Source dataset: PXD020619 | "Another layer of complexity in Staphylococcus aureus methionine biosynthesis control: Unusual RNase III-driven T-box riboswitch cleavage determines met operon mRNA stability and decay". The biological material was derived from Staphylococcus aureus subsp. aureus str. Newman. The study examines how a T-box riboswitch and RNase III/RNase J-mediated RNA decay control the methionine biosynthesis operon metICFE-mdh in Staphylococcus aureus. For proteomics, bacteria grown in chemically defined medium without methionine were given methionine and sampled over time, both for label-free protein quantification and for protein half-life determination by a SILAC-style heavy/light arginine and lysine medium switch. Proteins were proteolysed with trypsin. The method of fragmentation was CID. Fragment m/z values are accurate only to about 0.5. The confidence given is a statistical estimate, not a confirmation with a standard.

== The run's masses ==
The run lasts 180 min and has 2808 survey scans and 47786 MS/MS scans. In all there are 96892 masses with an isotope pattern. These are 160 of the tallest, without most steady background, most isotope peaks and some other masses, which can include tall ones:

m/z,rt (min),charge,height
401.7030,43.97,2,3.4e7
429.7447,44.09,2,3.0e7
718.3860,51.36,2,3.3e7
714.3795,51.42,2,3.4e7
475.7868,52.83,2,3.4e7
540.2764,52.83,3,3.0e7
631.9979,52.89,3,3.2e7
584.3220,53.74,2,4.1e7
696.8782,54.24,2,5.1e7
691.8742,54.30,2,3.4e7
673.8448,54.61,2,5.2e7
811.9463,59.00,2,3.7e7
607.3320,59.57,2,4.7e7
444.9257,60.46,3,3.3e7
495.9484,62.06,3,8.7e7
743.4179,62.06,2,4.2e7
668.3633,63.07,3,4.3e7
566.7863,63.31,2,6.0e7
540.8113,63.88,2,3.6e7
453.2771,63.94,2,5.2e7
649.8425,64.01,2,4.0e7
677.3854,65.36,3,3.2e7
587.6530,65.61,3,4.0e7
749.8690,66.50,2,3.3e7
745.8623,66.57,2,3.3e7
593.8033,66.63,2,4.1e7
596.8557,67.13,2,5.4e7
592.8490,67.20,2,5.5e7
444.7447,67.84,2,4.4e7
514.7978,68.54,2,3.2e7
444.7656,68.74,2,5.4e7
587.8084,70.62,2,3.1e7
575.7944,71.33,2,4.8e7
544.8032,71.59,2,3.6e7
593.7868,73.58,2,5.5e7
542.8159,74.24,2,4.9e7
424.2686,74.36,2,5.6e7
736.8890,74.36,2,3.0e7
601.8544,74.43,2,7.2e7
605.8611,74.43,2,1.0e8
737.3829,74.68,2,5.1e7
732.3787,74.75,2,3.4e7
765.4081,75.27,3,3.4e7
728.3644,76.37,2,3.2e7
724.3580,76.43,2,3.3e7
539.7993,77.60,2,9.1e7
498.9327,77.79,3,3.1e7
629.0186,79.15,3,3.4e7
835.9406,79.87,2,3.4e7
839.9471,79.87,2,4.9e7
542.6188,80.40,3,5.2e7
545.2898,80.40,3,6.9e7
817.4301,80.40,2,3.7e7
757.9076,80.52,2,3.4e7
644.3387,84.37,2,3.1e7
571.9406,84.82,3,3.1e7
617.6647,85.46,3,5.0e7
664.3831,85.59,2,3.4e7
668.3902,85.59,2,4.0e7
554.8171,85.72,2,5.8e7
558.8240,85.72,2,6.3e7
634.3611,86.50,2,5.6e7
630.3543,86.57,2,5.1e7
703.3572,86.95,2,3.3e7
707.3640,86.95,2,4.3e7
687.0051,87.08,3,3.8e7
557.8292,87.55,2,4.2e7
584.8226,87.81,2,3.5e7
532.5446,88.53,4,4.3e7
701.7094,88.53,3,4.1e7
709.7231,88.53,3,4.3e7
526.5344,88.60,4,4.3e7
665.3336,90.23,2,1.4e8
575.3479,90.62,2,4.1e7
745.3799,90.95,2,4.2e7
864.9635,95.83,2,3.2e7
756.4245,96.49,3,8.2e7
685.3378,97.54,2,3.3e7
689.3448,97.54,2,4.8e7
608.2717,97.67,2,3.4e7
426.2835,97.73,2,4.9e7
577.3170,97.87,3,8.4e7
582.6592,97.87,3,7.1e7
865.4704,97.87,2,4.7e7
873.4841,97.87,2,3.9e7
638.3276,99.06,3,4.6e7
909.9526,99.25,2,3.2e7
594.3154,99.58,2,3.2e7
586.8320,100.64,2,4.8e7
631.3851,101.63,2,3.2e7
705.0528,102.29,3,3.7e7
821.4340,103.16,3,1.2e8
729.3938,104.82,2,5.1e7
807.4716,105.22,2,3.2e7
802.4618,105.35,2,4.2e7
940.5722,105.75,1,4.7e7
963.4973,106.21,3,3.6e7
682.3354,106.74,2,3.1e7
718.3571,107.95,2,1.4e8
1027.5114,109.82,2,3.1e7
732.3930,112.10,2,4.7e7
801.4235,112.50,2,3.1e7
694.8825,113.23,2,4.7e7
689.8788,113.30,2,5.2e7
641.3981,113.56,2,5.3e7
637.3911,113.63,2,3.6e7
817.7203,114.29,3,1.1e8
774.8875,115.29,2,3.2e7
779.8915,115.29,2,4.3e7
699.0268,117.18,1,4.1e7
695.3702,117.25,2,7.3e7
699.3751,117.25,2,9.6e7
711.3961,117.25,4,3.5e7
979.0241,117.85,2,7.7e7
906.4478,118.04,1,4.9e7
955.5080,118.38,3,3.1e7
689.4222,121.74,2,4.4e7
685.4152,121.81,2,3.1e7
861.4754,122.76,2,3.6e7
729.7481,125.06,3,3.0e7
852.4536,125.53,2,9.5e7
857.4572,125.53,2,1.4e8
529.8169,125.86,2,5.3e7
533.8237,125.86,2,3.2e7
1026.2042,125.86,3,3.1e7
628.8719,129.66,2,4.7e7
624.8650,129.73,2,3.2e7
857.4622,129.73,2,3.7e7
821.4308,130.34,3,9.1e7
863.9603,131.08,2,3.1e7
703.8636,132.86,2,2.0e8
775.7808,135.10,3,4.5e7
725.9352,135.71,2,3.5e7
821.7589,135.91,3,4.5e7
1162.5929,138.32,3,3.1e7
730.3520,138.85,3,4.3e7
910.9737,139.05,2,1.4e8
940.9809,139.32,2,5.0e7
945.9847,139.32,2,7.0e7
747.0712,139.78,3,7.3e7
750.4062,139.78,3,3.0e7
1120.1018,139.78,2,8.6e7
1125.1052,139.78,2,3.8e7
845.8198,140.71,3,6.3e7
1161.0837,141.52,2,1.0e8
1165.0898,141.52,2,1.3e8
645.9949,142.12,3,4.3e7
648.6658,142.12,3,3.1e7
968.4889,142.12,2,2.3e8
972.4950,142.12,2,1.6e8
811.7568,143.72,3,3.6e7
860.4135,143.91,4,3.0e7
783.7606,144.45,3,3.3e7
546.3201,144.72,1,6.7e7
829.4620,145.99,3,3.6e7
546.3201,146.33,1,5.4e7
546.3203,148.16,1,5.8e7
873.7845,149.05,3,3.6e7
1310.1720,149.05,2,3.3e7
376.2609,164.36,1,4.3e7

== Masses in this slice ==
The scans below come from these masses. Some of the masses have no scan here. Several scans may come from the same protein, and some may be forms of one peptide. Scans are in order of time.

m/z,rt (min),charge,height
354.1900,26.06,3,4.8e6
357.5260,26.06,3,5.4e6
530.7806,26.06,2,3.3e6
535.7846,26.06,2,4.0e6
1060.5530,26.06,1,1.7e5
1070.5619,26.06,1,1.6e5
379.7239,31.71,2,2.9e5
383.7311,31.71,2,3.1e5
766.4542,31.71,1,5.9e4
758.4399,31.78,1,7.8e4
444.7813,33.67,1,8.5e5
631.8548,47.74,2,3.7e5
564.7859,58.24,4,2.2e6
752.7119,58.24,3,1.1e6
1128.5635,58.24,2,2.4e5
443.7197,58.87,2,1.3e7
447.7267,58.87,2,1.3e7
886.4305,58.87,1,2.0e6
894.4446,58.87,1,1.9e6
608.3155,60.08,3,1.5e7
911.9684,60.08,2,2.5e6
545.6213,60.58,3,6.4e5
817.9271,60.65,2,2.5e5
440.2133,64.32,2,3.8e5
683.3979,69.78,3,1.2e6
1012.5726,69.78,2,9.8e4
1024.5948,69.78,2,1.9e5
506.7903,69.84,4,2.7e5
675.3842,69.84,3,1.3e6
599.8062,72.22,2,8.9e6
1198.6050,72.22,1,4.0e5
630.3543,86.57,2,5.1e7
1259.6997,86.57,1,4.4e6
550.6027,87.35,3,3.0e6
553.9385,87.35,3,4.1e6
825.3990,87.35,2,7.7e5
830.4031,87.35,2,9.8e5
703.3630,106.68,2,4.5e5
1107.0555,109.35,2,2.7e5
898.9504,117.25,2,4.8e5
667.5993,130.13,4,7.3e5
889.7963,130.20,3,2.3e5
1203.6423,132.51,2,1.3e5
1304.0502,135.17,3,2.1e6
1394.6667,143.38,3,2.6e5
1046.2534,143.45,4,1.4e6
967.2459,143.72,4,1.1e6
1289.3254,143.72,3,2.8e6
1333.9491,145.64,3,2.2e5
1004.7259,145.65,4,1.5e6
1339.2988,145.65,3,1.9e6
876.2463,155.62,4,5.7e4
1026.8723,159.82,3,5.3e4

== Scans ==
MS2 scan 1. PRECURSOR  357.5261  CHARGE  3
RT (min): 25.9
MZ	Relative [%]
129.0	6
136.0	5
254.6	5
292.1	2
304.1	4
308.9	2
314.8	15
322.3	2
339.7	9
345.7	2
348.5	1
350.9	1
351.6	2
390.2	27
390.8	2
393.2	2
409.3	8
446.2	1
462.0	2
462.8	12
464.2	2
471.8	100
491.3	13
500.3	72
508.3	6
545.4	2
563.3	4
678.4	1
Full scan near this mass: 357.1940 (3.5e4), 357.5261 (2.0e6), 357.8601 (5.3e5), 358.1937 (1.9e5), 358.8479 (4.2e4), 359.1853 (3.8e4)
Proposed sequence: AGYTAVVSHR(+10)
Estimated confidence: confident
Other possibilities: none found
From: Enolase (eno, A6QF85)
Fragment assignments: b2 = 129.0, immonium Y = 136.0, b3 = 292.1, y8^3 = 314.8, y6^2 = 339.7, p-H2O^3 = 351.6, y7^2 = 390.2, b4 = 393.2, y3 = 409.3, y8-H2O^2 = 462.8, b5 = 464.2, y8^2 = 471.8, y4-NH3 or y9-H2O^2 = 491.3, y9^2 = 500.3, y4 = 508.3, b6-H2O = 545.4, b6 = 563.3, y6 = 678.4

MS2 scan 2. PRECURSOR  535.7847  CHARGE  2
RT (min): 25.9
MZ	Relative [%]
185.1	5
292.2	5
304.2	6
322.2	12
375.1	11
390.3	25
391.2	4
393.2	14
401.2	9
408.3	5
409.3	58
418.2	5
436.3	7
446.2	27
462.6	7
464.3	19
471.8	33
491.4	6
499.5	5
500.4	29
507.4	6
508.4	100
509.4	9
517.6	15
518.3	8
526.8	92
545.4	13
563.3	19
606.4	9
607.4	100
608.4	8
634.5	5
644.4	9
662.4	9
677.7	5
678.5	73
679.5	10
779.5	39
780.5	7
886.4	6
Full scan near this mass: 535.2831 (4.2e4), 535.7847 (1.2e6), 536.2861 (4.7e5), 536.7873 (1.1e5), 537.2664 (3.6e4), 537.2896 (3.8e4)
The same neutral mass as scan 1, in a different charge state and at about the same time. Shared peaks include that scan's b5, b6, y3, y4, y6, y7^2, y8^2 and y9^2.
Proposed sequence: AGYTAVVSHR(+10)
Estimated confidence: confident
Other possibilities: none found
From: Enolase (eno, A6QF85)
Fragment assignments: y1 = 185.1, b3 = 292.2, y2 = 322.2, b4-H2O = 375.1, y7^2 = 390.3, b4 = 393.2, y3 = 409.3, a5 = 436.3, b5-H2O = 446.2, b5 = 464.3, y8^2 = 471.8, y9^2 = 500.4, y4 = 508.4, y4 iso1 = 509.4, p-H2O^2 = 526.8, b6-H2O = 545.4, b6 = 563.3, y5 = 607.4, y5 iso1 = 608.4, a7 = 634.5, b7-H2O = 644.4, b7 = 662.4, y6 = 678.5, y6 iso1 = 679.5, y7 = 779.5, y7 iso1 = 780.5, b9 = 886.4

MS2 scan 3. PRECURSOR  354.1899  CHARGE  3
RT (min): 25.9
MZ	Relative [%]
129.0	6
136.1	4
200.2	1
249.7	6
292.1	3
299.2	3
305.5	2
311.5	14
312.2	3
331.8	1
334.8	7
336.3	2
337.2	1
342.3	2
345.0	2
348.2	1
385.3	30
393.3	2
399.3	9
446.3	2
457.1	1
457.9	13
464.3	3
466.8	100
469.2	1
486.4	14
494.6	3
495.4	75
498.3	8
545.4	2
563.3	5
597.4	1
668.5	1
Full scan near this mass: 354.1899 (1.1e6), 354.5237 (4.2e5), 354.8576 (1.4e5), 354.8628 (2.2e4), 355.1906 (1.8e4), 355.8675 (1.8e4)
Compared with scan 2, the neutral mass is about 10.01 Da lighter. The peaks in common include that scan's b3, b5 and b6. Moved by the same mass: that scan's y2 to 312.2, y3 to 399.3, y4 to 498.3, y5 to 597.4, y6 to 668.5.
Proposed sequence: AGYTAVVSHR
Estimated confidence: confident
Other possibilities: none found
From: Enolase (eno, A6QF85)
Fragment assignments: b2 = 129.0, immonium Y = 136.1, y4^2 = 249.7, b3 = 292.1, y5^2 = 299.2, y8^3 = 311.5, y2 = 312.2, y6^2 = 334.8, y7^2 = 385.3, y3 = 399.3, y8-H2O^2 = 457.9, b5 = 464.3, y8^2 = 466.8, y9-H2O^2 = 486.4, y9^2 = 495.4, y4 = 498.3, b6 = 563.3, y5 = 597.4, y6 = 668.5

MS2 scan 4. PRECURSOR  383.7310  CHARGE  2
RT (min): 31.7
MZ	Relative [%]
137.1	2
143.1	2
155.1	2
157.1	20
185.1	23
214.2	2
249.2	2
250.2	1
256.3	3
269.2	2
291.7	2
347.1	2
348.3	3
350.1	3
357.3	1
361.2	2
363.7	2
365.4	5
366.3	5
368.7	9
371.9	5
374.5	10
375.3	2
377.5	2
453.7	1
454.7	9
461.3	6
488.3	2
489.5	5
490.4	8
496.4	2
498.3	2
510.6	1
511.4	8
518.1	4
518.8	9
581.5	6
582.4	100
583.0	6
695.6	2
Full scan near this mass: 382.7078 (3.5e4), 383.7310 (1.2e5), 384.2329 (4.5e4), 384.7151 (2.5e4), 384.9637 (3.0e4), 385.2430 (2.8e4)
Proposed sequence: ALAELNK(+8)
Estimated confidence: confident
Other possibilities: none found
From: Beta sliding clamp (dnaN, P0A024)
Fragment assignments: y1-H2O = 137.1, y1 = 155.1, a2 = 157.1, b2 = 185.1, y2 = 269.2, y6^2 = 348.3, p-H2O^2 = 374.5, b5 = 498.3, y4 = 511.4, y5 = 582.4

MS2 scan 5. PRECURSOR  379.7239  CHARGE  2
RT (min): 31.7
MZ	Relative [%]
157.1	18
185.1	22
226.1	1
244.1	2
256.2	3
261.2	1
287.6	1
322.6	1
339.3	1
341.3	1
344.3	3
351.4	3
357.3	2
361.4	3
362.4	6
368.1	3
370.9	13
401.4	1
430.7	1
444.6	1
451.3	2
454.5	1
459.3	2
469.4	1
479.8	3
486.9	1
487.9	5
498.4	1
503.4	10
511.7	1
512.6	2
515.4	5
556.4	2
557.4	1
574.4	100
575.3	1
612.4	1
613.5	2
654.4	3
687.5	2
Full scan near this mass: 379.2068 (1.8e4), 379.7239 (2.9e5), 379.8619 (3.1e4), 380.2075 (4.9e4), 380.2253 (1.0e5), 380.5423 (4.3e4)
Relative to scan 4, the neutral mass is about 8.01 Da lighter. Shared peaks include scan 4's b2. Shifted by that mass, divided by the ion's charge: scan 4's y4 to 503.4, y5 to 574.4, y6^2 to 344.3.
Proposed sequence: ALAELNK
Estimated confidence: probable
Other possibilities: none found
From: Beta sliding clamp (dnaN, P0A024)
Fragment assignments: a2 = 157.1, b2 = 185.1, y2-NH3 = 244.1, b3 = 256.2, y6^2 = 344.3, p-H2O^2 = 370.9, y4 = 503.4, y5 = 574.4, y5 iso1 = 575.3

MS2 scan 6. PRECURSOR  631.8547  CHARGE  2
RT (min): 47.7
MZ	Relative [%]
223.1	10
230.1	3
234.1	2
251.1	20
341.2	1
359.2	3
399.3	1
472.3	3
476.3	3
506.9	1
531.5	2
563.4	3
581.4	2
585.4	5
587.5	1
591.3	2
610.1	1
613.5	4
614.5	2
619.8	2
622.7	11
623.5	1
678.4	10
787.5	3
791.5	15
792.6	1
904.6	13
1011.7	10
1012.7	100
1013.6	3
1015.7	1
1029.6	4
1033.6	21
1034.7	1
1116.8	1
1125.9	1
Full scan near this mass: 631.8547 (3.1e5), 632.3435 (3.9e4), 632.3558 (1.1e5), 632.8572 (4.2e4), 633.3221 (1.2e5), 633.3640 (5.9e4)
Proposed sequence: HIPMAIATSSVK(+8)
Estimated confidence: unlikely
Other possibilities: none found
From: Haloacid dehalogenase-like hydrolase (NWMN_2221, A0A0H3KIF3), if the peptide is right
Fragment assignments: a2 = 223.1, b2 = 251.1, y3 = 341.2, y11^2 = 563.4, p-H2O^2 = 622.7, b9-H2O = 904.6, y10 = 1012.7, y10 iso1 = 1013.6

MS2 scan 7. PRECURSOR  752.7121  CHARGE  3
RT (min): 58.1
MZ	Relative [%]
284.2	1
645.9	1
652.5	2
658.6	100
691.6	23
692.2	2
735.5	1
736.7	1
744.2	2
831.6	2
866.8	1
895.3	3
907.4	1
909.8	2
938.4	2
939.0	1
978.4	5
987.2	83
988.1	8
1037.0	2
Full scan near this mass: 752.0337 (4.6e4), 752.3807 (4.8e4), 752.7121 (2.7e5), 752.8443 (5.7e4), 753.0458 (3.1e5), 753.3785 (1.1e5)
Proposed sequence: ALVPSGASTGEHEAVELR(+10)DGDK(+8)
Estimated confidence: probable
Other possibilities: none found
From: Enolase (eno, A6QF85)
Fragment assignments: y19-H2O^3 = 652.5, y19^3 = 658.6, y20^3 = 691.6, y17^2 = 895.3, y19^2 = 987.2

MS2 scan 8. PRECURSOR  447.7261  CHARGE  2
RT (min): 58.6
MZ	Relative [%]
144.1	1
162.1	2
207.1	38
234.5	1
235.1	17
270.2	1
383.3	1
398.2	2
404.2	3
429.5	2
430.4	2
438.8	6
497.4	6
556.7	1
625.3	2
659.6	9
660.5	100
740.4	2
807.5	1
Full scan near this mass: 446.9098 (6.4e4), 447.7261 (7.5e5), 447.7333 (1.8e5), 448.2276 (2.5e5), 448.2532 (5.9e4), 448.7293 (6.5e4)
Proposed sequence: SFYNLDK(+8)
Estimated confidence: confident
Other possibilities: none found
From: Enolase (eno, A6QF85)
Fragment assignments: a2 = 207.1, b2 = 235.1, y2 = 270.2, y3 = 383.3, b3 = 398.2, y6^2 = 404.2, p-H2O^2 = 438.8, y4 = 497.4, b5 = 625.3, y5 = 660.5, b6 = 740.4

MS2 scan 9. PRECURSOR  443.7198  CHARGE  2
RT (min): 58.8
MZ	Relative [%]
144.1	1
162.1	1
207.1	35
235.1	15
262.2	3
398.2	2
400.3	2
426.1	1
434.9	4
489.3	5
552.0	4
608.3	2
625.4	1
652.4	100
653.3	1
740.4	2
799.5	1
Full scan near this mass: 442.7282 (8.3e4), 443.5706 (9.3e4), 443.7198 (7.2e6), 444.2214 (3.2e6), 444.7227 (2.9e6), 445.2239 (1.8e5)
Compared with scan 8, the neutral mass is about 8.01 Da lighter. Shared peaks include scan 8's b2, b3, b5 and b6. Moved by the same mass, divided by the ion's charge: scan 8's y2 to 262.2, y4 to 489.3, y5 to 652.4, y6^2 to 400.3.
Proposed sequence: SFYNLDK
Estimated confidence: confident
Other possibilities: none found
From: Enolase (eno, A6QF85)
Fragment assignments: a2 = 207.1, b2 = 235.1, y2 = 262.2, b3 = 398.2, y6^2 = 400.3, p-H2O^2 = 434.9, y4 = 489.3, b5-NH3 = 608.3, b5 = 625.4, y5 = 652.4, y5 iso1 = 653.3, b6 = 740.4

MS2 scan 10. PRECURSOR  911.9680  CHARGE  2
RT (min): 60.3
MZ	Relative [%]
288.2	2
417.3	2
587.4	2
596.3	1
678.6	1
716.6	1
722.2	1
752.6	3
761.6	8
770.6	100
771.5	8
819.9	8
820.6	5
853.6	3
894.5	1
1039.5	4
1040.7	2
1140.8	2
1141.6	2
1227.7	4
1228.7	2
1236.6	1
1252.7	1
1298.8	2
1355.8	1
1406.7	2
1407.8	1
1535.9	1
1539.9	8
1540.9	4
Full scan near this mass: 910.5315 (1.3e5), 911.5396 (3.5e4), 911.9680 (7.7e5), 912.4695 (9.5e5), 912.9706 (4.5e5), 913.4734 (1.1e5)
Proposed sequence: ALVPSGASTGEHEAVELR
Estimated confidence: confident
Other possibilities: none found
From: Enolase (eno, A6QF85)
Fragment assignments: y2 = 288.2, y3 = 417.3, y6 = 716.6, y15-H2O^2 = 761.6, y15^2 = 770.6, y16^2 = 819.9, y7 = 853.6, y9 = 1039.5, y11 = 1227.7, y11 iso1 = 1228.7, b13 = 1236.6, b15 = 1406.7, b15 iso1 = 1407.8, y15 = 1539.9, y15 iso1 = 1540.9

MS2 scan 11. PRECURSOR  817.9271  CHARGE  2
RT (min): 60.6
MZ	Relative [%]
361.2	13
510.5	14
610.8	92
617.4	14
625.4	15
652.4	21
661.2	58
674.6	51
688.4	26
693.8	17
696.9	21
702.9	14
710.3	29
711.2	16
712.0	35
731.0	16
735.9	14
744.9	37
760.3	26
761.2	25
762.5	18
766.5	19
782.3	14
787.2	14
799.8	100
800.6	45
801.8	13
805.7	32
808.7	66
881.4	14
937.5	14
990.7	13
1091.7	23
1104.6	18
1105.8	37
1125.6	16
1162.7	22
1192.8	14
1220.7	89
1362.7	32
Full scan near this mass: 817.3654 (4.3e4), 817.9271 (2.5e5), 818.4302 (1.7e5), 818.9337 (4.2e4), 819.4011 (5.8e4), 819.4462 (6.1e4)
Proposed sequence: SSIGGAATDLHDHLIK
Estimated confidence: confident
Other possibilities: none found
From: Haloacid dehalogenase-like hydrolase (NWMN_2221, A0A0H3KIF3)
Fragment assignments: y4 = 510.5, a8 or y11^2 = 617.4, y5 = 625.4, y13^2 = 674.6, b14^2 = 688.4, y14^2 = 731.0, b15^2 = 744.9, y6 = 762.5, p-H2O^2 = 808.7, y8 = 990.7, y9 = 1091.7, b12 = 1125.6, y10 = 1162.7

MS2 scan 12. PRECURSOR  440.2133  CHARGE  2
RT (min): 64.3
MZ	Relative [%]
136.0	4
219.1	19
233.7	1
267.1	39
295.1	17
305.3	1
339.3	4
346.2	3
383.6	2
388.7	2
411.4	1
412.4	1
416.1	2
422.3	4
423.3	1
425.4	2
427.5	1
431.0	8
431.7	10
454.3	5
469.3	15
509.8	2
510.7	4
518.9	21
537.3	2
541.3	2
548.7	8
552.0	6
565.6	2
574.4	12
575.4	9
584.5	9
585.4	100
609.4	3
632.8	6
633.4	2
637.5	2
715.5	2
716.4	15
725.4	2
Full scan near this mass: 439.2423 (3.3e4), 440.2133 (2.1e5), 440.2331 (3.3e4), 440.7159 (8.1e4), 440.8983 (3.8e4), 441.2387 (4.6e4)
Proposed sequence: YMMDALK(+8)
Estimated confidence: confident
Other possibilities: none found
From: Beta sliding clamp (dnaN, P0A024)
Fragment assignments: a2 = 267.1, b2 = 295.1, y3 = 339.3, y4 = 454.3, b4 = 541.3, y5 = 585.4, y6 = 716.4, b6 = 725.4

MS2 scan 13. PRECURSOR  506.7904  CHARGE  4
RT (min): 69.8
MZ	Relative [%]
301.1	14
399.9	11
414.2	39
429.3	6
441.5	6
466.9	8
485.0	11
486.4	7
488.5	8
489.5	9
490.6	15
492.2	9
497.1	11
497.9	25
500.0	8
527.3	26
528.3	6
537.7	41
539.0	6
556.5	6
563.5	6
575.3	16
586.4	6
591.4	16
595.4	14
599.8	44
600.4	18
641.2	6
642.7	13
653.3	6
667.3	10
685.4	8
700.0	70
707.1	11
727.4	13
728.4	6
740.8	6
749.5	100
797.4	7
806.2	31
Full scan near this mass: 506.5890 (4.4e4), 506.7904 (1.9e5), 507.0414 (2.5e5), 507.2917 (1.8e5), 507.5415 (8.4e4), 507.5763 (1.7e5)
Proposed sequence: KLQLEDVSENKNVIIPGK
Estimated confidence: confident
Other possibilities: none found
From: Beta sliding clamp (dnaN, P0A024)
Fragment assignments: y3 = 301.1, y4 = 414.2, y9^2 = 492.2, y5 = 527.3, y5 iso1 = 528.3, b14^3 = 537.7, y10^2 = 556.5, b5-NH3 or y16^3 = 595.4, y11^2 = 599.8, b11^2 = 642.7, b12^2 = 700.0, y13^2 = 707.1, b6 = 727.4, b6 iso1 = 728.4, b13^2 = 749.5, b14^2 = 806.2

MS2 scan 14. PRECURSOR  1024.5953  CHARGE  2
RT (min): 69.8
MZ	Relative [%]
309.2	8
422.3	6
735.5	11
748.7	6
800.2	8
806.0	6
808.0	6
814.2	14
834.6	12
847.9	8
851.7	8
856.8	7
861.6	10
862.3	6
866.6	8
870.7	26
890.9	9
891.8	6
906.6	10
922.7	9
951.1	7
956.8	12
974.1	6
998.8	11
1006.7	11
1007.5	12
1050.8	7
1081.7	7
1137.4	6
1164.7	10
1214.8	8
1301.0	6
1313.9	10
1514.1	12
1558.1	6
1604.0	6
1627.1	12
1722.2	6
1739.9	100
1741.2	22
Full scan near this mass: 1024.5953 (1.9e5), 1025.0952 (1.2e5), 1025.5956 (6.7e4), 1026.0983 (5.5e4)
Proposed sequence: K(+8)LQLEDVSENK(+8)NVIIPGK(+8)
Estimated confidence: confident
Other possibilities: none found
From: Beta sliding clamp (dnaN, P0A024)
Fragment assignments: y3 = 309.2, y4 = 422.3, b6 = 735.5, y7 = 748.7, b14^2 = 814.2, b7 = 834.6, b15-H2O^2 = 861.6, y8-H2O = 866.6, b15^2 = 870.7, y17^2 = 956.8, y9 = 998.8, b9 = 1050.8, b10 = 1164.7, y11 = 1214.8, b11 = 1301.0, y12 = 1313.9, b13 = 1514.1, y14 = 1558.1, b14 = 1627.1, b15-H2O = 1722.2, b15 = 1739.9

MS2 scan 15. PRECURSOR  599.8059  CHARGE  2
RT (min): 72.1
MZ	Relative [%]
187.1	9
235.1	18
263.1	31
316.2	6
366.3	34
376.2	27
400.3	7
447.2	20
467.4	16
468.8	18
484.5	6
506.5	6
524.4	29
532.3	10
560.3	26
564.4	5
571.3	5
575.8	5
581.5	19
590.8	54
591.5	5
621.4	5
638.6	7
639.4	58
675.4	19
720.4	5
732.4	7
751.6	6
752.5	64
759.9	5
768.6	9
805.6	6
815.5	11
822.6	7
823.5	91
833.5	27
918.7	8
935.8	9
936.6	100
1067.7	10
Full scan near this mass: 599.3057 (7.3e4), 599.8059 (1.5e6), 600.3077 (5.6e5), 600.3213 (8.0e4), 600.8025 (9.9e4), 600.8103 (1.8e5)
Proposed sequence: MMIALDGTPNK(+8)
Estimated confidence: confident
Other possibilities: none found
From: Enolase (eno, A6QF85)
Fragment assignments: a2 = 235.1, b2 = 263.1, y3 = 366.3, b3 = 376.2, b4 = 447.2, y4 = 467.4, y9^2 = 468.8, y5-H2O = 506.5, y5 = 524.4, a5 = 532.3, b5 = 560.3, p-H2O^2 = 590.8, y6-H2O = 621.4, y6 = 639.4, b6 = 675.4, b7 = 732.4, y7 = 752.5, b8-H2O = 815.5, y8 = 823.5, b8 = 833.5, y9-H2O = 918.7, y9 = 936.6, y10 = 1067.7

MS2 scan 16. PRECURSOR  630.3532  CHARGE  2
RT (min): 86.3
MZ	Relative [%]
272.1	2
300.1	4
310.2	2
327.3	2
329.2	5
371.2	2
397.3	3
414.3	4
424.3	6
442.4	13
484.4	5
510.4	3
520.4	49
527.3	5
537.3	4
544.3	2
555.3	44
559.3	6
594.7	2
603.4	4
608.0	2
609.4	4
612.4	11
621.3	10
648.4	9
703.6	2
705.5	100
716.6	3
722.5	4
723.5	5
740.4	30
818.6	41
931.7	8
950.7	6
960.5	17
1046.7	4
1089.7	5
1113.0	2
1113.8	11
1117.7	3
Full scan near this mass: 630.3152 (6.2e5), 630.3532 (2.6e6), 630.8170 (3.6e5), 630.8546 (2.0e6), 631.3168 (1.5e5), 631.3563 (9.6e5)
Proposed sequence: AAADLLGQPLYK
Estimated confidence: confident
Other possibilities: none found
From: Enolase (eno, A6QF85)
Fragment assignments: y2 = 310.2, b4 = 329.2, a5 = 414.3, b5-H2O = 424.3, b5 = 442.4, y4 = 520.4, a6 = 527.3, b6-H2O = 537.3, b6 = 555.3, y10^2 = 559.3, b7 = 612.4, p-H2O^2 = 621.3, y5 = 648.4, y6 = 705.5, b8-H2O = 722.5, b8-NH3 = 723.5, b8 = 740.4, y7 = 818.6, y8 = 931.7, b10 = 950.7, y9 = 1046.7, b11 = 1113.8, y10 = 1117.7

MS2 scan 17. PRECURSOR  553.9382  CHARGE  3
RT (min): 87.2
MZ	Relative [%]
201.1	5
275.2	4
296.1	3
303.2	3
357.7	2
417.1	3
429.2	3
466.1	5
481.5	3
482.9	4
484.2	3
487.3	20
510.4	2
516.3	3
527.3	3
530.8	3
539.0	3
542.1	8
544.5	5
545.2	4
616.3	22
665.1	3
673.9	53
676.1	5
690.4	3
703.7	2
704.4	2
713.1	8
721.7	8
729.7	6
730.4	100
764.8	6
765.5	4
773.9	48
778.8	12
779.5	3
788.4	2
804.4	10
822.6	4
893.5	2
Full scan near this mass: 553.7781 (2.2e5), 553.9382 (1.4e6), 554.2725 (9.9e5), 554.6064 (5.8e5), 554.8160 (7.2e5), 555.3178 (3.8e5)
Proposed sequence: LSIDNGEFYHAIDR(+10)
Estimated confidence: confident
Other possibilities: none found
From: Beta sliding clamp (dnaN, P0A024)
Fragment assignments: b2 = 201.1, b3-H2O = 296.1, b4 = 429.2, y4 = 484.2, y12^3 = 487.3, y8^2 = 530.8, y10^2 = 616.3, y11^2 = 673.9, y12^2 = 730.4, y13^2 = 773.9

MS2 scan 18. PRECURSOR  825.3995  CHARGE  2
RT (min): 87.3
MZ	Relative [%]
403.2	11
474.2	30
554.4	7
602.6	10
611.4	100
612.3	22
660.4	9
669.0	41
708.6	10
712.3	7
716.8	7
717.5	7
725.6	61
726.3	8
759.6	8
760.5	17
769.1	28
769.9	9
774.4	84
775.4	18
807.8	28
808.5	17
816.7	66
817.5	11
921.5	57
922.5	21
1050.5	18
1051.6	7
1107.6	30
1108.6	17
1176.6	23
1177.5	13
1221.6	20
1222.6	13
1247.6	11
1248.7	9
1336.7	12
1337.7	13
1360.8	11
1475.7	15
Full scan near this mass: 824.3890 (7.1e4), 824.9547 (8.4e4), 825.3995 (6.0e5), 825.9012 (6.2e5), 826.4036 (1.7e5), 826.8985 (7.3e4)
Against scan 17, this peptide measures about 10.01 Da lighter. Shifted by that mass, divided by the ion's charge: that scan's y4 to 474.2, y11^2 to 669.0, y12^2 to 725.6, y13^2 to 769.1.
Proposed sequence: LSIDNGEFYHAIDR
Estimated confidence: confident
Other possibilities: none found
From: Beta sliding clamp (dnaN, P0A024)
Fragment assignments: y3 = 403.2, y4 = 474.2, y9^2 = 554.4, y5 = 611.4, y5 iso1 = 612.3, y11^2 = 669.0, b7-NH3 = 712.3, y12^2 = 725.6, y13^2 = 769.1, y6 = 774.4, y6 iso1 = 775.4, p-H2O^2 = 816.7, y7 = 921.5, y7 iso1 = 922.5, y8 = 1050.5, y8 iso1 = 1051.6, y9 = 1107.6, y9 iso1 = 1108.6, b10 = 1176.6, b10 iso1 = 1177.5, y10 = 1221.6, y10 iso1 = 1222.6, b11 = 1247.6, b11 iso1 = 1248.7, y11 = 1336.7, y11 iso1 = 1337.7, b12 = 1360.8, b13 = 1475.7

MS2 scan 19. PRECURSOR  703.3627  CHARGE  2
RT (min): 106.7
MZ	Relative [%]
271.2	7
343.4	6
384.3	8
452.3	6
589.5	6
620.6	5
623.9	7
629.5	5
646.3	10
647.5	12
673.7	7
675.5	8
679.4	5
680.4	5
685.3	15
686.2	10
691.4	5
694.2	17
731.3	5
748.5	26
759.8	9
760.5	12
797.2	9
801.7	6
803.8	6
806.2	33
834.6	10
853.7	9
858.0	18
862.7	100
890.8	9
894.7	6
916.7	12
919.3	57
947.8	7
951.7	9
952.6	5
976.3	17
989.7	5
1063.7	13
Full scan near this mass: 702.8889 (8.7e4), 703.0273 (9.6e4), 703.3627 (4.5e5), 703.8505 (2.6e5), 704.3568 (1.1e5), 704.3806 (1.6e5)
Proposed sequence: NDIFGVIGYSGAGK(+8)
Estimated confidence: unlikely
Other possibilities: none found
From: Methionine import ATP-binding protein MetN 1 (metN1, Q99WE1), if the peptide is right
Fragment assignments: b3 = 343.4, b6 = 646.3, y7 = 647.5, y8 = 760.5, y10 = 916.7, a9 = 951.7, y11 = 1063.7

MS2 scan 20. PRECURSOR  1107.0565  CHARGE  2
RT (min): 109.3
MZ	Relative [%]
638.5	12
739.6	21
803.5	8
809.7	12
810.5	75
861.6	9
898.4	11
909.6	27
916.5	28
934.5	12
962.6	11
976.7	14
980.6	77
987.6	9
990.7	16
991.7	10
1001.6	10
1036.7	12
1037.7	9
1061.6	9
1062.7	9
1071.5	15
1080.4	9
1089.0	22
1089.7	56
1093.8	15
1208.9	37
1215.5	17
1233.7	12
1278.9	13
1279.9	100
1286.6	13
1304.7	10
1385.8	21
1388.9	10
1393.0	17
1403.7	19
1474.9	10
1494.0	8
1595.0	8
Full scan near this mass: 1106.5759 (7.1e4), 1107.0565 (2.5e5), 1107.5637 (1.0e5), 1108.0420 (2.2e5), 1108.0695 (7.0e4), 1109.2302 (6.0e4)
Proposed sequence: SGETEDTTIADIAVATNAGQIK(+8)
Estimated confidence: confident
Other possibilities: none found
From: Enolase (eno, A6QF85)
Fragment assignments: y6 = 638.5, y7 = 739.6, b8-H2O = 803.5, y8 = 810.5, y9 = 909.6, b9-H2O = 916.5, b9 = 934.5, y10 = 980.6, b10-H2O = 987.6, y11 = 1093.8, y12 = 1208.9, b12 = 1233.7, y13 = 1279.9, b13-H2O = 1286.6, b13 = 1304.7, b14-H2O = 1385.8, y14 = 1393.0, b14 = 1403.7, b15 = 1474.9, y15 = 1494.0, y16 = 1595.0

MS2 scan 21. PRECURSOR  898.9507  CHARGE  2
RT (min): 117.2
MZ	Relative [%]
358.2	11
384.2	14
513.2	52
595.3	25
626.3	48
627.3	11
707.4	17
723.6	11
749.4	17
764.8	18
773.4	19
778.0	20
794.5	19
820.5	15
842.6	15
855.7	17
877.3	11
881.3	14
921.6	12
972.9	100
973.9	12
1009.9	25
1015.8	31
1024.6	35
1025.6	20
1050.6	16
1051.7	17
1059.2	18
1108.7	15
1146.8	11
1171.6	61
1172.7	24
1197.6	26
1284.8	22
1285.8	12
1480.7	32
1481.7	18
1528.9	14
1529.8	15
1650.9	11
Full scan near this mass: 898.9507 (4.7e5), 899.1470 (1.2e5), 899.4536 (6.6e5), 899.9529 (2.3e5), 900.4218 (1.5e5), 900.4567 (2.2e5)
Proposed sequence: (+26)-IEDELFETAKYDGIK
Estimated confidence: probable
Other possibilities: none found
From: Enolase (eno, A6QF85)
Fragment assignments: b3 = 384.2, b4 = 513.2, y5 = 595.3, b5 = 626.3, b5 iso1 = 627.3, y12^2 = 707.4, y6 = 723.6, y13^2 = 764.8, b6 = 773.4, y7 = 794.5, y14-H2O^2 = 820.5, y9 = 1024.6, y9 iso1 = 1025.6, y10 = 1171.6, y10 iso1 = 1172.7, y11 = 1284.8, y11 iso1 = 1285.8, b12 = 1480.7, b12 iso1 = 1481.7, y13 = 1528.9, y13 iso1 = 1529.8, b14 = 1650.9

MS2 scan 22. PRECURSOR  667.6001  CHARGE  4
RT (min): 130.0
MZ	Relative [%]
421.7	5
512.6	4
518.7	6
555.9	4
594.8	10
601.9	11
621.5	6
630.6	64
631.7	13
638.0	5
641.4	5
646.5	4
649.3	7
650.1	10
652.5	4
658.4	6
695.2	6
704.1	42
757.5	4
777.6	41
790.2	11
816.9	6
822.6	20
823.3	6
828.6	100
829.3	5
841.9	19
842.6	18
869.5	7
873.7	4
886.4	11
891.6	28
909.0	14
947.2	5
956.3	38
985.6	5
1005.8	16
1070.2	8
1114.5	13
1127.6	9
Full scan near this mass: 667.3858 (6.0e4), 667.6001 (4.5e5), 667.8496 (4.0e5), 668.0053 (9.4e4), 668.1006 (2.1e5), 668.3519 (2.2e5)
Proposed sequence: AIDNDEVEVEFFGTMKPFILKPK
Estimated confidence: confident
Other possibilities: none found
From: Beta sliding clamp (dnaN, P0A024)
Fragment assignments: y15^3 = 594.8, y10^2 = 601.9, y11-H2O^2 = 621.5, y11^2 = 630.6, b6-NH3 = 641.4, b6 = 658.4, y12^2 = 704.1, b7 = 757.5, y13^2 = 777.6, y20^3 = 790.2, y21^3 = 828.6, y14^2 = 841.9, y7 = 842.6, b8-NH3 = 869.5, b8 = 886.4, y15^2 = 891.6, y16^2 = 956.3, b9 = 985.6, y17^2 = 1005.8, y18^2 = 1070.2, b10 = 1114.5, y19^2 = 1127.6

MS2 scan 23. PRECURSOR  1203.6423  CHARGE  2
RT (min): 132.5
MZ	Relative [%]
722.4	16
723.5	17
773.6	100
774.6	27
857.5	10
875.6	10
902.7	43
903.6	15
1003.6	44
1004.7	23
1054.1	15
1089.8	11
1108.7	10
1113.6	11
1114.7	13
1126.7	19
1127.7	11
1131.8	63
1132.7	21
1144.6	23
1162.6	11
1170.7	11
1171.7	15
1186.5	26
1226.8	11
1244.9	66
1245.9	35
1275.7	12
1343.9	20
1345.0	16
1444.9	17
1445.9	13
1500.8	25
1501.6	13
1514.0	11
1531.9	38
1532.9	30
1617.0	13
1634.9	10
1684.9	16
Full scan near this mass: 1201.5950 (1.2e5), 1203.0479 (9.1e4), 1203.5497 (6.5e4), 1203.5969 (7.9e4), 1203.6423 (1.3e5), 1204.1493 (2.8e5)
Proposed sequence: TTIAQNFVSTVIQTEPSTSLIR
Estimated confidence: probable
Other possibilities: none found
From: Methionine import ATP-binding protein MetN 1 (metN1, Q99WE1)
Fragment assignments: y7 = 773.6, y7 iso1 = 774.6, b8-H2O = 857.5, b8 = 875.6, y8 = 902.7, y8 iso1 = 903.6, y9 = 1003.6, y9 iso1 = 1004.7, y10-H2O = 1113.6, y10-NH3 = 1114.7, y10 = 1131.8, y10 iso1 = 1132.7, b11 = 1162.6, y11-H2O = 1226.8, y11 = 1244.9, y11 iso1 = 1245.9, y12 = 1343.9, y12 iso1 = 1345.0, y13 = 1444.9, y13 iso1 = 1445.9, y14-H2O = 1514.0, y14 = 1531.9, y14 iso1 = 1532.9, b15-NH3 = 1617.0

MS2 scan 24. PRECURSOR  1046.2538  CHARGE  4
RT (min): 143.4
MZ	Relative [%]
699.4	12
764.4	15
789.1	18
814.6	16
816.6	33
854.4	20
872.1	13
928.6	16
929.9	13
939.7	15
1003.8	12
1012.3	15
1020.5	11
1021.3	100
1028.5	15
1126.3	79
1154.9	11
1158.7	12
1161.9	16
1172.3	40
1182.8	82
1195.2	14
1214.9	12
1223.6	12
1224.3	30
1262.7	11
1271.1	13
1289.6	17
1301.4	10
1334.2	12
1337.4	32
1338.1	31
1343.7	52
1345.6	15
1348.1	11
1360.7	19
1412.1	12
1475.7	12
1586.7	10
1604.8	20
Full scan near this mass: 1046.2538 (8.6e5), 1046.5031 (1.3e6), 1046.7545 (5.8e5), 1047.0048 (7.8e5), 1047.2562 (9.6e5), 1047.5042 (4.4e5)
Proposed sequence: R(+10)TAAEQVDYLEQLVDK(+8)YPIITIEDGMDENDWDGWK(+8)
Estimated confidence: probable
Other possibilities: none found
From: Enolase (eno, A6QF85)
Fragment assignments: y5 = 699.4, b20^3 = 789.1, y6 = 814.6, y7 = 928.6, b16^2 = 939.7, b17-H2O^2 = 1012.3, b17^2 = 1021.3, b19^2 = 1126.3, b20^2 = 1182.8, b31^3 or b21-H2O^2 = 1224.3, b32^3 = 1262.7, b34^3 or y11-NH3 = 1343.7, b23-H2O^2 = 1345.6, y11 = 1360.7, b24^2 = 1412.1, y12 = 1475.7, y13-H2O = 1586.7, y13 = 1604.8

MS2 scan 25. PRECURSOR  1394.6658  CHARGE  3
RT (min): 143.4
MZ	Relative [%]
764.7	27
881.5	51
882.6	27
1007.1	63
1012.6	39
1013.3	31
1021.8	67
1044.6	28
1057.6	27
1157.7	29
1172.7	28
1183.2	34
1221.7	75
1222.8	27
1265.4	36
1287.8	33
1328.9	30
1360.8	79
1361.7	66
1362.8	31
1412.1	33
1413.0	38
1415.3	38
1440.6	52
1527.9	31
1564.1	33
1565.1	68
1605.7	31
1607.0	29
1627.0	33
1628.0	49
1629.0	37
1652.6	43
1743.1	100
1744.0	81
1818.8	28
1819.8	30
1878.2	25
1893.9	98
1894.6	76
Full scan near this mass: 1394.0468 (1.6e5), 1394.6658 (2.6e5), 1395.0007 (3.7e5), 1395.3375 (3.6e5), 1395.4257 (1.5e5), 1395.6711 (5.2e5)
Proposed sequence: R(+10)TAAEQVDYLEQLVDK(+8)YPIITIEDGMDENDWDGWK(+8)
Estimated confidence: probable
Other possibilities: none found
From: Enolase (eno, A6QF85)
Fragment assignments: b13^2 = 764.7, b8 = 881.5, b8 iso1 = 882.6, b9 = 1044.6, y8 = 1057.6, b10 = 1157.7, y9 = 1172.7, y11 = 1360.8, y11 iso1 = 1361.7, b24^2 = 1412.1, b25^2 = 1440.6, b13 = 1527.9, b14 = 1627.0, b28^2 = 1628.0, y15 = 1818.8, y15 iso1 = 1819.8, b16 or y31-H2O^2 = 1878.2

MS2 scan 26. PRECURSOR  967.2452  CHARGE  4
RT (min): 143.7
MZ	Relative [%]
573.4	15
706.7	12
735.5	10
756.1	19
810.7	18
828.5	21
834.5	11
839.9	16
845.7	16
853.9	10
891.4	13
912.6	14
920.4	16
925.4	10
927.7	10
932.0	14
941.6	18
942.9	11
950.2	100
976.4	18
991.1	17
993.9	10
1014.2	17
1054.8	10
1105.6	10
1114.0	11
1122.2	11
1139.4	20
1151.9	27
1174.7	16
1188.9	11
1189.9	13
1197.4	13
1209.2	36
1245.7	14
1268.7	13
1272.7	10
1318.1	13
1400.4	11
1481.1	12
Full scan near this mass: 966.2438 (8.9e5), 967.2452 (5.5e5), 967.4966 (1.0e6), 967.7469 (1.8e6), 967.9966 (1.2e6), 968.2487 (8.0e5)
Proposed sequence: QLPVPMMNIVNGGSHSDAPIAFQEFMILPVGATTFK(+8)
Estimated confidence: possible
Other possibilities: none found
From: Enolase (eno, A6QF85), if the peptide is right
Fragment assignments: y8 = 828.5, b18^2 = 925.4, y9 = 941.6, y10 = 1054.8, b22^2 = 1139.4, y34^3 = 1209.2

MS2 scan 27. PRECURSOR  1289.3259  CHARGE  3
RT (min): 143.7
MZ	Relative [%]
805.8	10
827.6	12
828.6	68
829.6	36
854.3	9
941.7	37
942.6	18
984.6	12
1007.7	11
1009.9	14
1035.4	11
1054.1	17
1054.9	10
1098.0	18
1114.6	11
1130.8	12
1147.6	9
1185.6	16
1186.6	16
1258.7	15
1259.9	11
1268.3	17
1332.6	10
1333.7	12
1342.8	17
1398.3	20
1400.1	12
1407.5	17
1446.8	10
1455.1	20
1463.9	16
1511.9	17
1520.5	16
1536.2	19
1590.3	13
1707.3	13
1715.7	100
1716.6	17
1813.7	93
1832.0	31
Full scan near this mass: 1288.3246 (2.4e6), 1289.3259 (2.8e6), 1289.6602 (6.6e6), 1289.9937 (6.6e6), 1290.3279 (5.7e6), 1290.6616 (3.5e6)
Proposed sequence: QLPVPMMNIVNGGSHSDAPIAFQEFMILPVGATTFK(+8)
Estimated confidence: possible
Other possibilities: none found
From: Enolase (eno, A6QF85), if the peptide is right
Fragment assignments: y8 = 828.6, y8 iso1 = 829.6, y9 = 941.7, y9 iso1 = 942.6, b9-NH3 = 1007.7, y18^2 = 1009.9, y11 = 1185.6, b13-H2O = 1333.7

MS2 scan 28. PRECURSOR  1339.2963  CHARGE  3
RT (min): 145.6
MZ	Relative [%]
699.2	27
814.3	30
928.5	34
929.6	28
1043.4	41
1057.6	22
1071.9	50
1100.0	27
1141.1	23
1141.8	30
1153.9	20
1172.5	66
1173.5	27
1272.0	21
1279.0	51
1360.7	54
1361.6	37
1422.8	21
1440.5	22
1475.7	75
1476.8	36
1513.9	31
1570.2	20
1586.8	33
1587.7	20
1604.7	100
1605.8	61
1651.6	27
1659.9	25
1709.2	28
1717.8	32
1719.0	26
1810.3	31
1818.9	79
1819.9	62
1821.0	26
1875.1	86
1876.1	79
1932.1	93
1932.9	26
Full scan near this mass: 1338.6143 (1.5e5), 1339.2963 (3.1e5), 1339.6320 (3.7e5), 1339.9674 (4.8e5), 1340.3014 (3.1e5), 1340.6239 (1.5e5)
Against scan 25, the neutral mass is about 166.11 Da lighter. The peaks in common include scan 25's y8, y9, y11 and y15.
Proposed sequence: TAAEQVDYLEQLVDK(+8)YPIITIEDGMDENDWDGWK(+8)
Estimated confidence: confident
Other possibilities: none found
From: Enolase (eno, A6QF85)
Fragment assignments: y5 = 699.2, y6 = 814.3, y7 = 928.5, b18^2 = 1043.4, y8 = 1057.6, y18^2 = 1071.9, b19^2 = 1100.0, b20-H2O^2 = 1141.1, y9 = 1172.5, y9 iso1 = 1173.5, y21^2 = 1279.0, y11 = 1360.7, y11 iso1 = 1361.6, b25^2 = 1422.8, y12 = 1475.7, y12 iso1 = 1476.8, y26^2 = 1570.2, y13 = 1604.7, y13 iso1 = 1605.8, y27^2 = 1651.6, y28^2 = 1709.2, y14 = 1717.8, b31^2 = 1810.3, y15 = 1818.9, y15 iso1 = 1819.9, b16 = 1875.1, b16 iso1 = 1876.1

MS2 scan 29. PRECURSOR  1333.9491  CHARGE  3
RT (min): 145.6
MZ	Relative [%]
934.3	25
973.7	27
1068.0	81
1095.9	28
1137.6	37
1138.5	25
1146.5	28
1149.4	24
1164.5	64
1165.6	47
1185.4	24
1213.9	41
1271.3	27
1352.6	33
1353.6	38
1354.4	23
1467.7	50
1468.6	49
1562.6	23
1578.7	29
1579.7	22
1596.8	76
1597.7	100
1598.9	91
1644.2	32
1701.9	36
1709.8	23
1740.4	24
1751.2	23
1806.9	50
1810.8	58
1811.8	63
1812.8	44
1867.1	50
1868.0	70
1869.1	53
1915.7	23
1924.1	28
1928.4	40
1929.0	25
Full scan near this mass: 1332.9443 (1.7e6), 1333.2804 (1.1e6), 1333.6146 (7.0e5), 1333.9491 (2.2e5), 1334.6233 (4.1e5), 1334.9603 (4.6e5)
Proposed sequence: TAAEQVDYLEQLVDKYPIITIEDGMDENDWDGWK
Estimated confidence: probable
Other possibilities: none found
From: Enolase (eno, A6QF85)
Fragment assignments: b16^2 = 934.3, b17-H2O^2 = 973.7, y18^2 = 1068.0, b19^2 or y27^3 = 1095.9, y9-H2O or b20^2 = 1146.5, y19^2 = 1149.4, y9 = 1164.5, y9 iso1 = 1165.6, y11 = 1352.6, b24^2 = 1353.6, y12 = 1467.7, y12 iso1 = 1468.6, y13-H2O = 1578.7, y13 = 1596.8, b28^2 = 1597.7, y14 = 1709.8, y15 = 1810.8, y15 iso1 = 1811.8, b16 = 1867.1, b16 iso1 = 1868.0

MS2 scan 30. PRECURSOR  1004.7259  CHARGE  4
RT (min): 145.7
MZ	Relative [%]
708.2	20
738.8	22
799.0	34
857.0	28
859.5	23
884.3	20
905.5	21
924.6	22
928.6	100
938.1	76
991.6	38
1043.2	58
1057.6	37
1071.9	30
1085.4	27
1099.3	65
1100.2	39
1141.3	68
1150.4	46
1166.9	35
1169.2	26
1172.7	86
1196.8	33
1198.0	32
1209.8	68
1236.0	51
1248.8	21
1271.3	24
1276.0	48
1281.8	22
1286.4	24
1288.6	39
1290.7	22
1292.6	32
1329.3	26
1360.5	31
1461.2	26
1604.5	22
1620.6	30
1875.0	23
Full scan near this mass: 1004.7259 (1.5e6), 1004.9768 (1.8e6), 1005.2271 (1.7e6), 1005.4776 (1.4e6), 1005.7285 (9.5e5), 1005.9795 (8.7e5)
Same neutral mass as scan 28, in a different charge state and at about the same time. Shared peaks include that scan's b16, b18^2, y7, y8, y9, y11, y13 and y18^2.
Proposed sequence: TAAEQVDYLEQLVDK(+8)YPIITIEDGMDENDWDGWK(+8)
Estimated confidence: probable
Other possibilities: none found
From: Enolase (eno, A6QF85)
Fragment assignments: y12^2 = 738.8, y14^2 = 859.5, y7 = 928.6, b16^2 = 938.1, b9 = 991.6, b18^2 = 1043.2, y8 = 1057.6, y18^2 = 1071.9, b20-H2O^2 = 1141.3, b20^2 = 1150.4, y9 = 1172.7, b11 = 1248.8, b22^2 = 1271.3, y11 = 1360.5, y13 = 1604.5, b16 = 1875.0

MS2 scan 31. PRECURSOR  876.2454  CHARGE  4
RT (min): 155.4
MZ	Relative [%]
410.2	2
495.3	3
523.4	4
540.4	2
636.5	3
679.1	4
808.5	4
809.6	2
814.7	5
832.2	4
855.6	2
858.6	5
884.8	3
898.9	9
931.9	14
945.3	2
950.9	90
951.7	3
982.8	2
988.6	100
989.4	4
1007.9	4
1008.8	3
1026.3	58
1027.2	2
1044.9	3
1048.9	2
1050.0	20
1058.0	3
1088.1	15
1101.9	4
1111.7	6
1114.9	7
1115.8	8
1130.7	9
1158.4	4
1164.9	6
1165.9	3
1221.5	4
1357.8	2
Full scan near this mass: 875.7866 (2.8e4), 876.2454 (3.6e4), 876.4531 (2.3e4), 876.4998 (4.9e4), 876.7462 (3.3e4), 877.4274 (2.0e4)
Proposed sequence: LGANAILGVSIAVARAAADLLGQPLYKYLGGFNGK
Estimated confidence: probable
Other possibilities: none found
From: Enolase (eno, A6QF85)
Fragment assignments: b5-NH3 = 410.2, b6-NH3 = 523.4, b6 = 540.4, b7-NH3 = 636.5, y12^2 = 679.1, y8 = 855.6, y16^2 = 884.8, y26^3 = 898.9, y27^3 or b28-H2O^3 = 931.9, y28^3 = 950.9, y29^3 = 988.6, y30^3 = 1026.3, y31^3 = 1050.0, y32^3 = 1088.1, y34^3 = 1130.7

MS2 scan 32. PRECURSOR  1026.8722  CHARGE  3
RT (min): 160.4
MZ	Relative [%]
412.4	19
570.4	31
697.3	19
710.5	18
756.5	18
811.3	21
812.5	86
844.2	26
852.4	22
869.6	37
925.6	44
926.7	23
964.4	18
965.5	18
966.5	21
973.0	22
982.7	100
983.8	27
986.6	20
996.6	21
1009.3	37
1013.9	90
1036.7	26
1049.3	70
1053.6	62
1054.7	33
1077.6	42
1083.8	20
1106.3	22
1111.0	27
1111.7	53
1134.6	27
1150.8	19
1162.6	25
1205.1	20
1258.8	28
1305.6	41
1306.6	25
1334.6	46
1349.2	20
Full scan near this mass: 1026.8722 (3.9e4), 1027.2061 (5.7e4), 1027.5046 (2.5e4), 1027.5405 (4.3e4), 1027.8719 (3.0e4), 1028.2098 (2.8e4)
Proposed sequence: AVENVNEIIAPEIIEGEFSVLDQVSIDK(+8)
Estimated confidence: probable
Other possibilities: none found
From: Enolase (eno, A6QF85)
Fragment assignments: b7 = 756.5, y7 = 812.5, y15^2 = 844.2, b8-NH3 = 852.4, b8 = 869.6, y8 = 925.6, y8 iso1 = 926.7, b9 = 982.7, b9 iso1 = 983.8, y18^2 = 1013.9, y19^2 = 1049.3, b10 = 1053.6, b10 iso1 = 1054.7, b20^2 = 1077.6, y10 = 1111.7, b21^2 = 1134.6, y11 = 1258.8, b24^2 = 1305.6, b25^2 = 1349.2

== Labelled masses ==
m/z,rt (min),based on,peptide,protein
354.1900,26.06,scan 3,AGYTAVVSHR,eno
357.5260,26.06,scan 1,AGYTAVVSHR(+10),eno
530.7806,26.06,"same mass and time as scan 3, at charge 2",AGYTAVVSHR,eno
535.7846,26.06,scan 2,AGYTAVVSHR(+10),eno
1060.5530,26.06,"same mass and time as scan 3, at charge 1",AGYTAVVSHR,eno
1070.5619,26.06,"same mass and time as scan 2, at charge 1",AGYTAVVSHR(+10),eno
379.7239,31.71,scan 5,ALAELNK,dnaN
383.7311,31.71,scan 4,ALAELNK(+8),dnaN
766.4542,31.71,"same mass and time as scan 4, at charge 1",ALAELNK(+8),dnaN
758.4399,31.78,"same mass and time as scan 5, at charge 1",ALAELNK,dnaN
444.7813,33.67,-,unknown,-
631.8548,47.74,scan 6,HIPMAIATSSVK(+8) (only a guess),"Haloacid dehalogenase-like hydrolase (A0A0H3KIF3), if the peptide is right"
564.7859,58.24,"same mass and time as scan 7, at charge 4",ALVPSGASTGEHEAVELR(+10)DGDK(+8),eno
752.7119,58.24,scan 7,ALVPSGASTGEHEAVELR(+10)DGDK(+8),eno
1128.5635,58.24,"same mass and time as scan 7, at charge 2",ALVPSGASTGEHEAVELR(+10)DGDK(+8),eno
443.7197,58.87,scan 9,SFYNLDK,eno
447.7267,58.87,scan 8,SFYNLDK(+8),eno
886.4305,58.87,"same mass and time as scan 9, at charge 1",SFYNLDK,eno
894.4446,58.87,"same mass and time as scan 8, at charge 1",SFYNLDK(+8),eno
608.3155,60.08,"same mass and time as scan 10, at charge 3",ALVPSGASTGEHEAVELR,eno
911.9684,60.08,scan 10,ALVPSGASTGEHEAVELR,eno
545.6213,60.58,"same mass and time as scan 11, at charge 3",SSIGGAATDLHDHLIK,Haloacid dehalogenase-like hydrolase (A0A0H3KIF3)
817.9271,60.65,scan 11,SSIGGAATDLHDHLIK,Haloacid dehalogenase-like hydrolase (A0A0H3KIF3)
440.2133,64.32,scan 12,YMMDALK(+8),dnaN
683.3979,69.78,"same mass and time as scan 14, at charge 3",K(+8)LQLEDVSENK(+8)NVIIPGK(+8),dnaN
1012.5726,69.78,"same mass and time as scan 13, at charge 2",KLQLEDVSENKNVIIPGK,dnaN
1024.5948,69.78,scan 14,K(+8)LQLEDVSENK(+8)NVIIPGK(+8),dnaN
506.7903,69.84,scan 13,KLQLEDVSENKNVIIPGK,dnaN
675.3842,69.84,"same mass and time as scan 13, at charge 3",KLQLEDVSENKNVIIPGK,dnaN
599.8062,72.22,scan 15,MMIALDGTPNK(+8),eno
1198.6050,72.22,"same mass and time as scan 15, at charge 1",MMIALDGTPNK(+8),eno
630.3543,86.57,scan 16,AAADLLGQPLYK,eno
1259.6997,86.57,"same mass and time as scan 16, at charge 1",AAADLLGQPLYK,eno
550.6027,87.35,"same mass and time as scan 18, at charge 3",LSIDNGEFYHAIDR,dnaN
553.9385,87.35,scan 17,LSIDNGEFYHAIDR(+10),dnaN
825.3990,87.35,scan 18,LSIDNGEFYHAIDR,dnaN
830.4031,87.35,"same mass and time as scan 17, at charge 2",LSIDNGEFYHAIDR(+10),dnaN
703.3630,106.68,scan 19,NDIFGVIGYSGAGK(+8) (only a guess),"metN1, if the peptide is right"
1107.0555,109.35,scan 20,SGETEDTTIADIAVATNAGQIK(+8),eno
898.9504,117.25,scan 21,(+26)-IEDELFETAKYDGIK,eno
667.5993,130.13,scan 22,AIDNDEVEVEFFGTMKPFILKPK,dnaN
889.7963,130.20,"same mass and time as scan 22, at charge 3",AIDNDEVEVEFFGTMKPFILKPK,dnaN
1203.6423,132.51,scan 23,TTIAQNFVSTVIQTEPSTSLIR,metN1
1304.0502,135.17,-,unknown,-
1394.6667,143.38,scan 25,R(+10)TAAEQVDYLEQLVDK(+8)YPIITIEDGMDENDWDGWK(+8),eno
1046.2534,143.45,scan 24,R(+10)TAAEQVDYLEQLVDK(+8)YPIITIEDGMDENDWDGWK(+8),eno
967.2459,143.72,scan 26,QLPVPMMNIVNGGSHSDAPIAFQEFMILPVGATTFK(+8) (uncertain),"eno, if the peptide is right"
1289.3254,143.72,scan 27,QLPVPMMNIVNGGSHSDAPIAFQEFMILPVGATTFK(+8) (uncertain),"eno, if the peptide is right"
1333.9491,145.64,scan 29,TAAEQVDYLEQLVDKYPIITIEDGMDENDWDGWK,eno
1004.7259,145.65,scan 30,TAAEQVDYLEQLVDK(+8)YPIITIEDGMDENDWDGWK(+8),eno
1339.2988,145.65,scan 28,TAAEQVDYLEQLVDK(+8)YPIITIEDGMDENDWDGWK(+8),eno
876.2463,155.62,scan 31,LGANAILGVSIAVARAAADLLGQPLYKYLGGFNGK,eno
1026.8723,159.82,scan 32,AVENVNEIIAPEIIEGEFSVLDQVSIDK(+8),eno

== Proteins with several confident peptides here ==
- Scans 1, 2, 3, 7, 8, 9, 10, 15, 16, 20, 21, 24, 25, 28, 29, 30, 31 and 32: 12 peptides of Enolase (eno, A6QF85). These scans cover residues 35-56, 67-105, 108-142, 269-303, 363-394 and 413-434 of its 434 residues. Scans 26 and 27 may belong here too.
- Scans 4, 5, 12, 13, 14, 17, 18 and 22: 5 peptides of Beta sliding clamp (dnaN, P0A024). These scans cover residues 189-213, 264-277 and 333-362 of its 377 residues.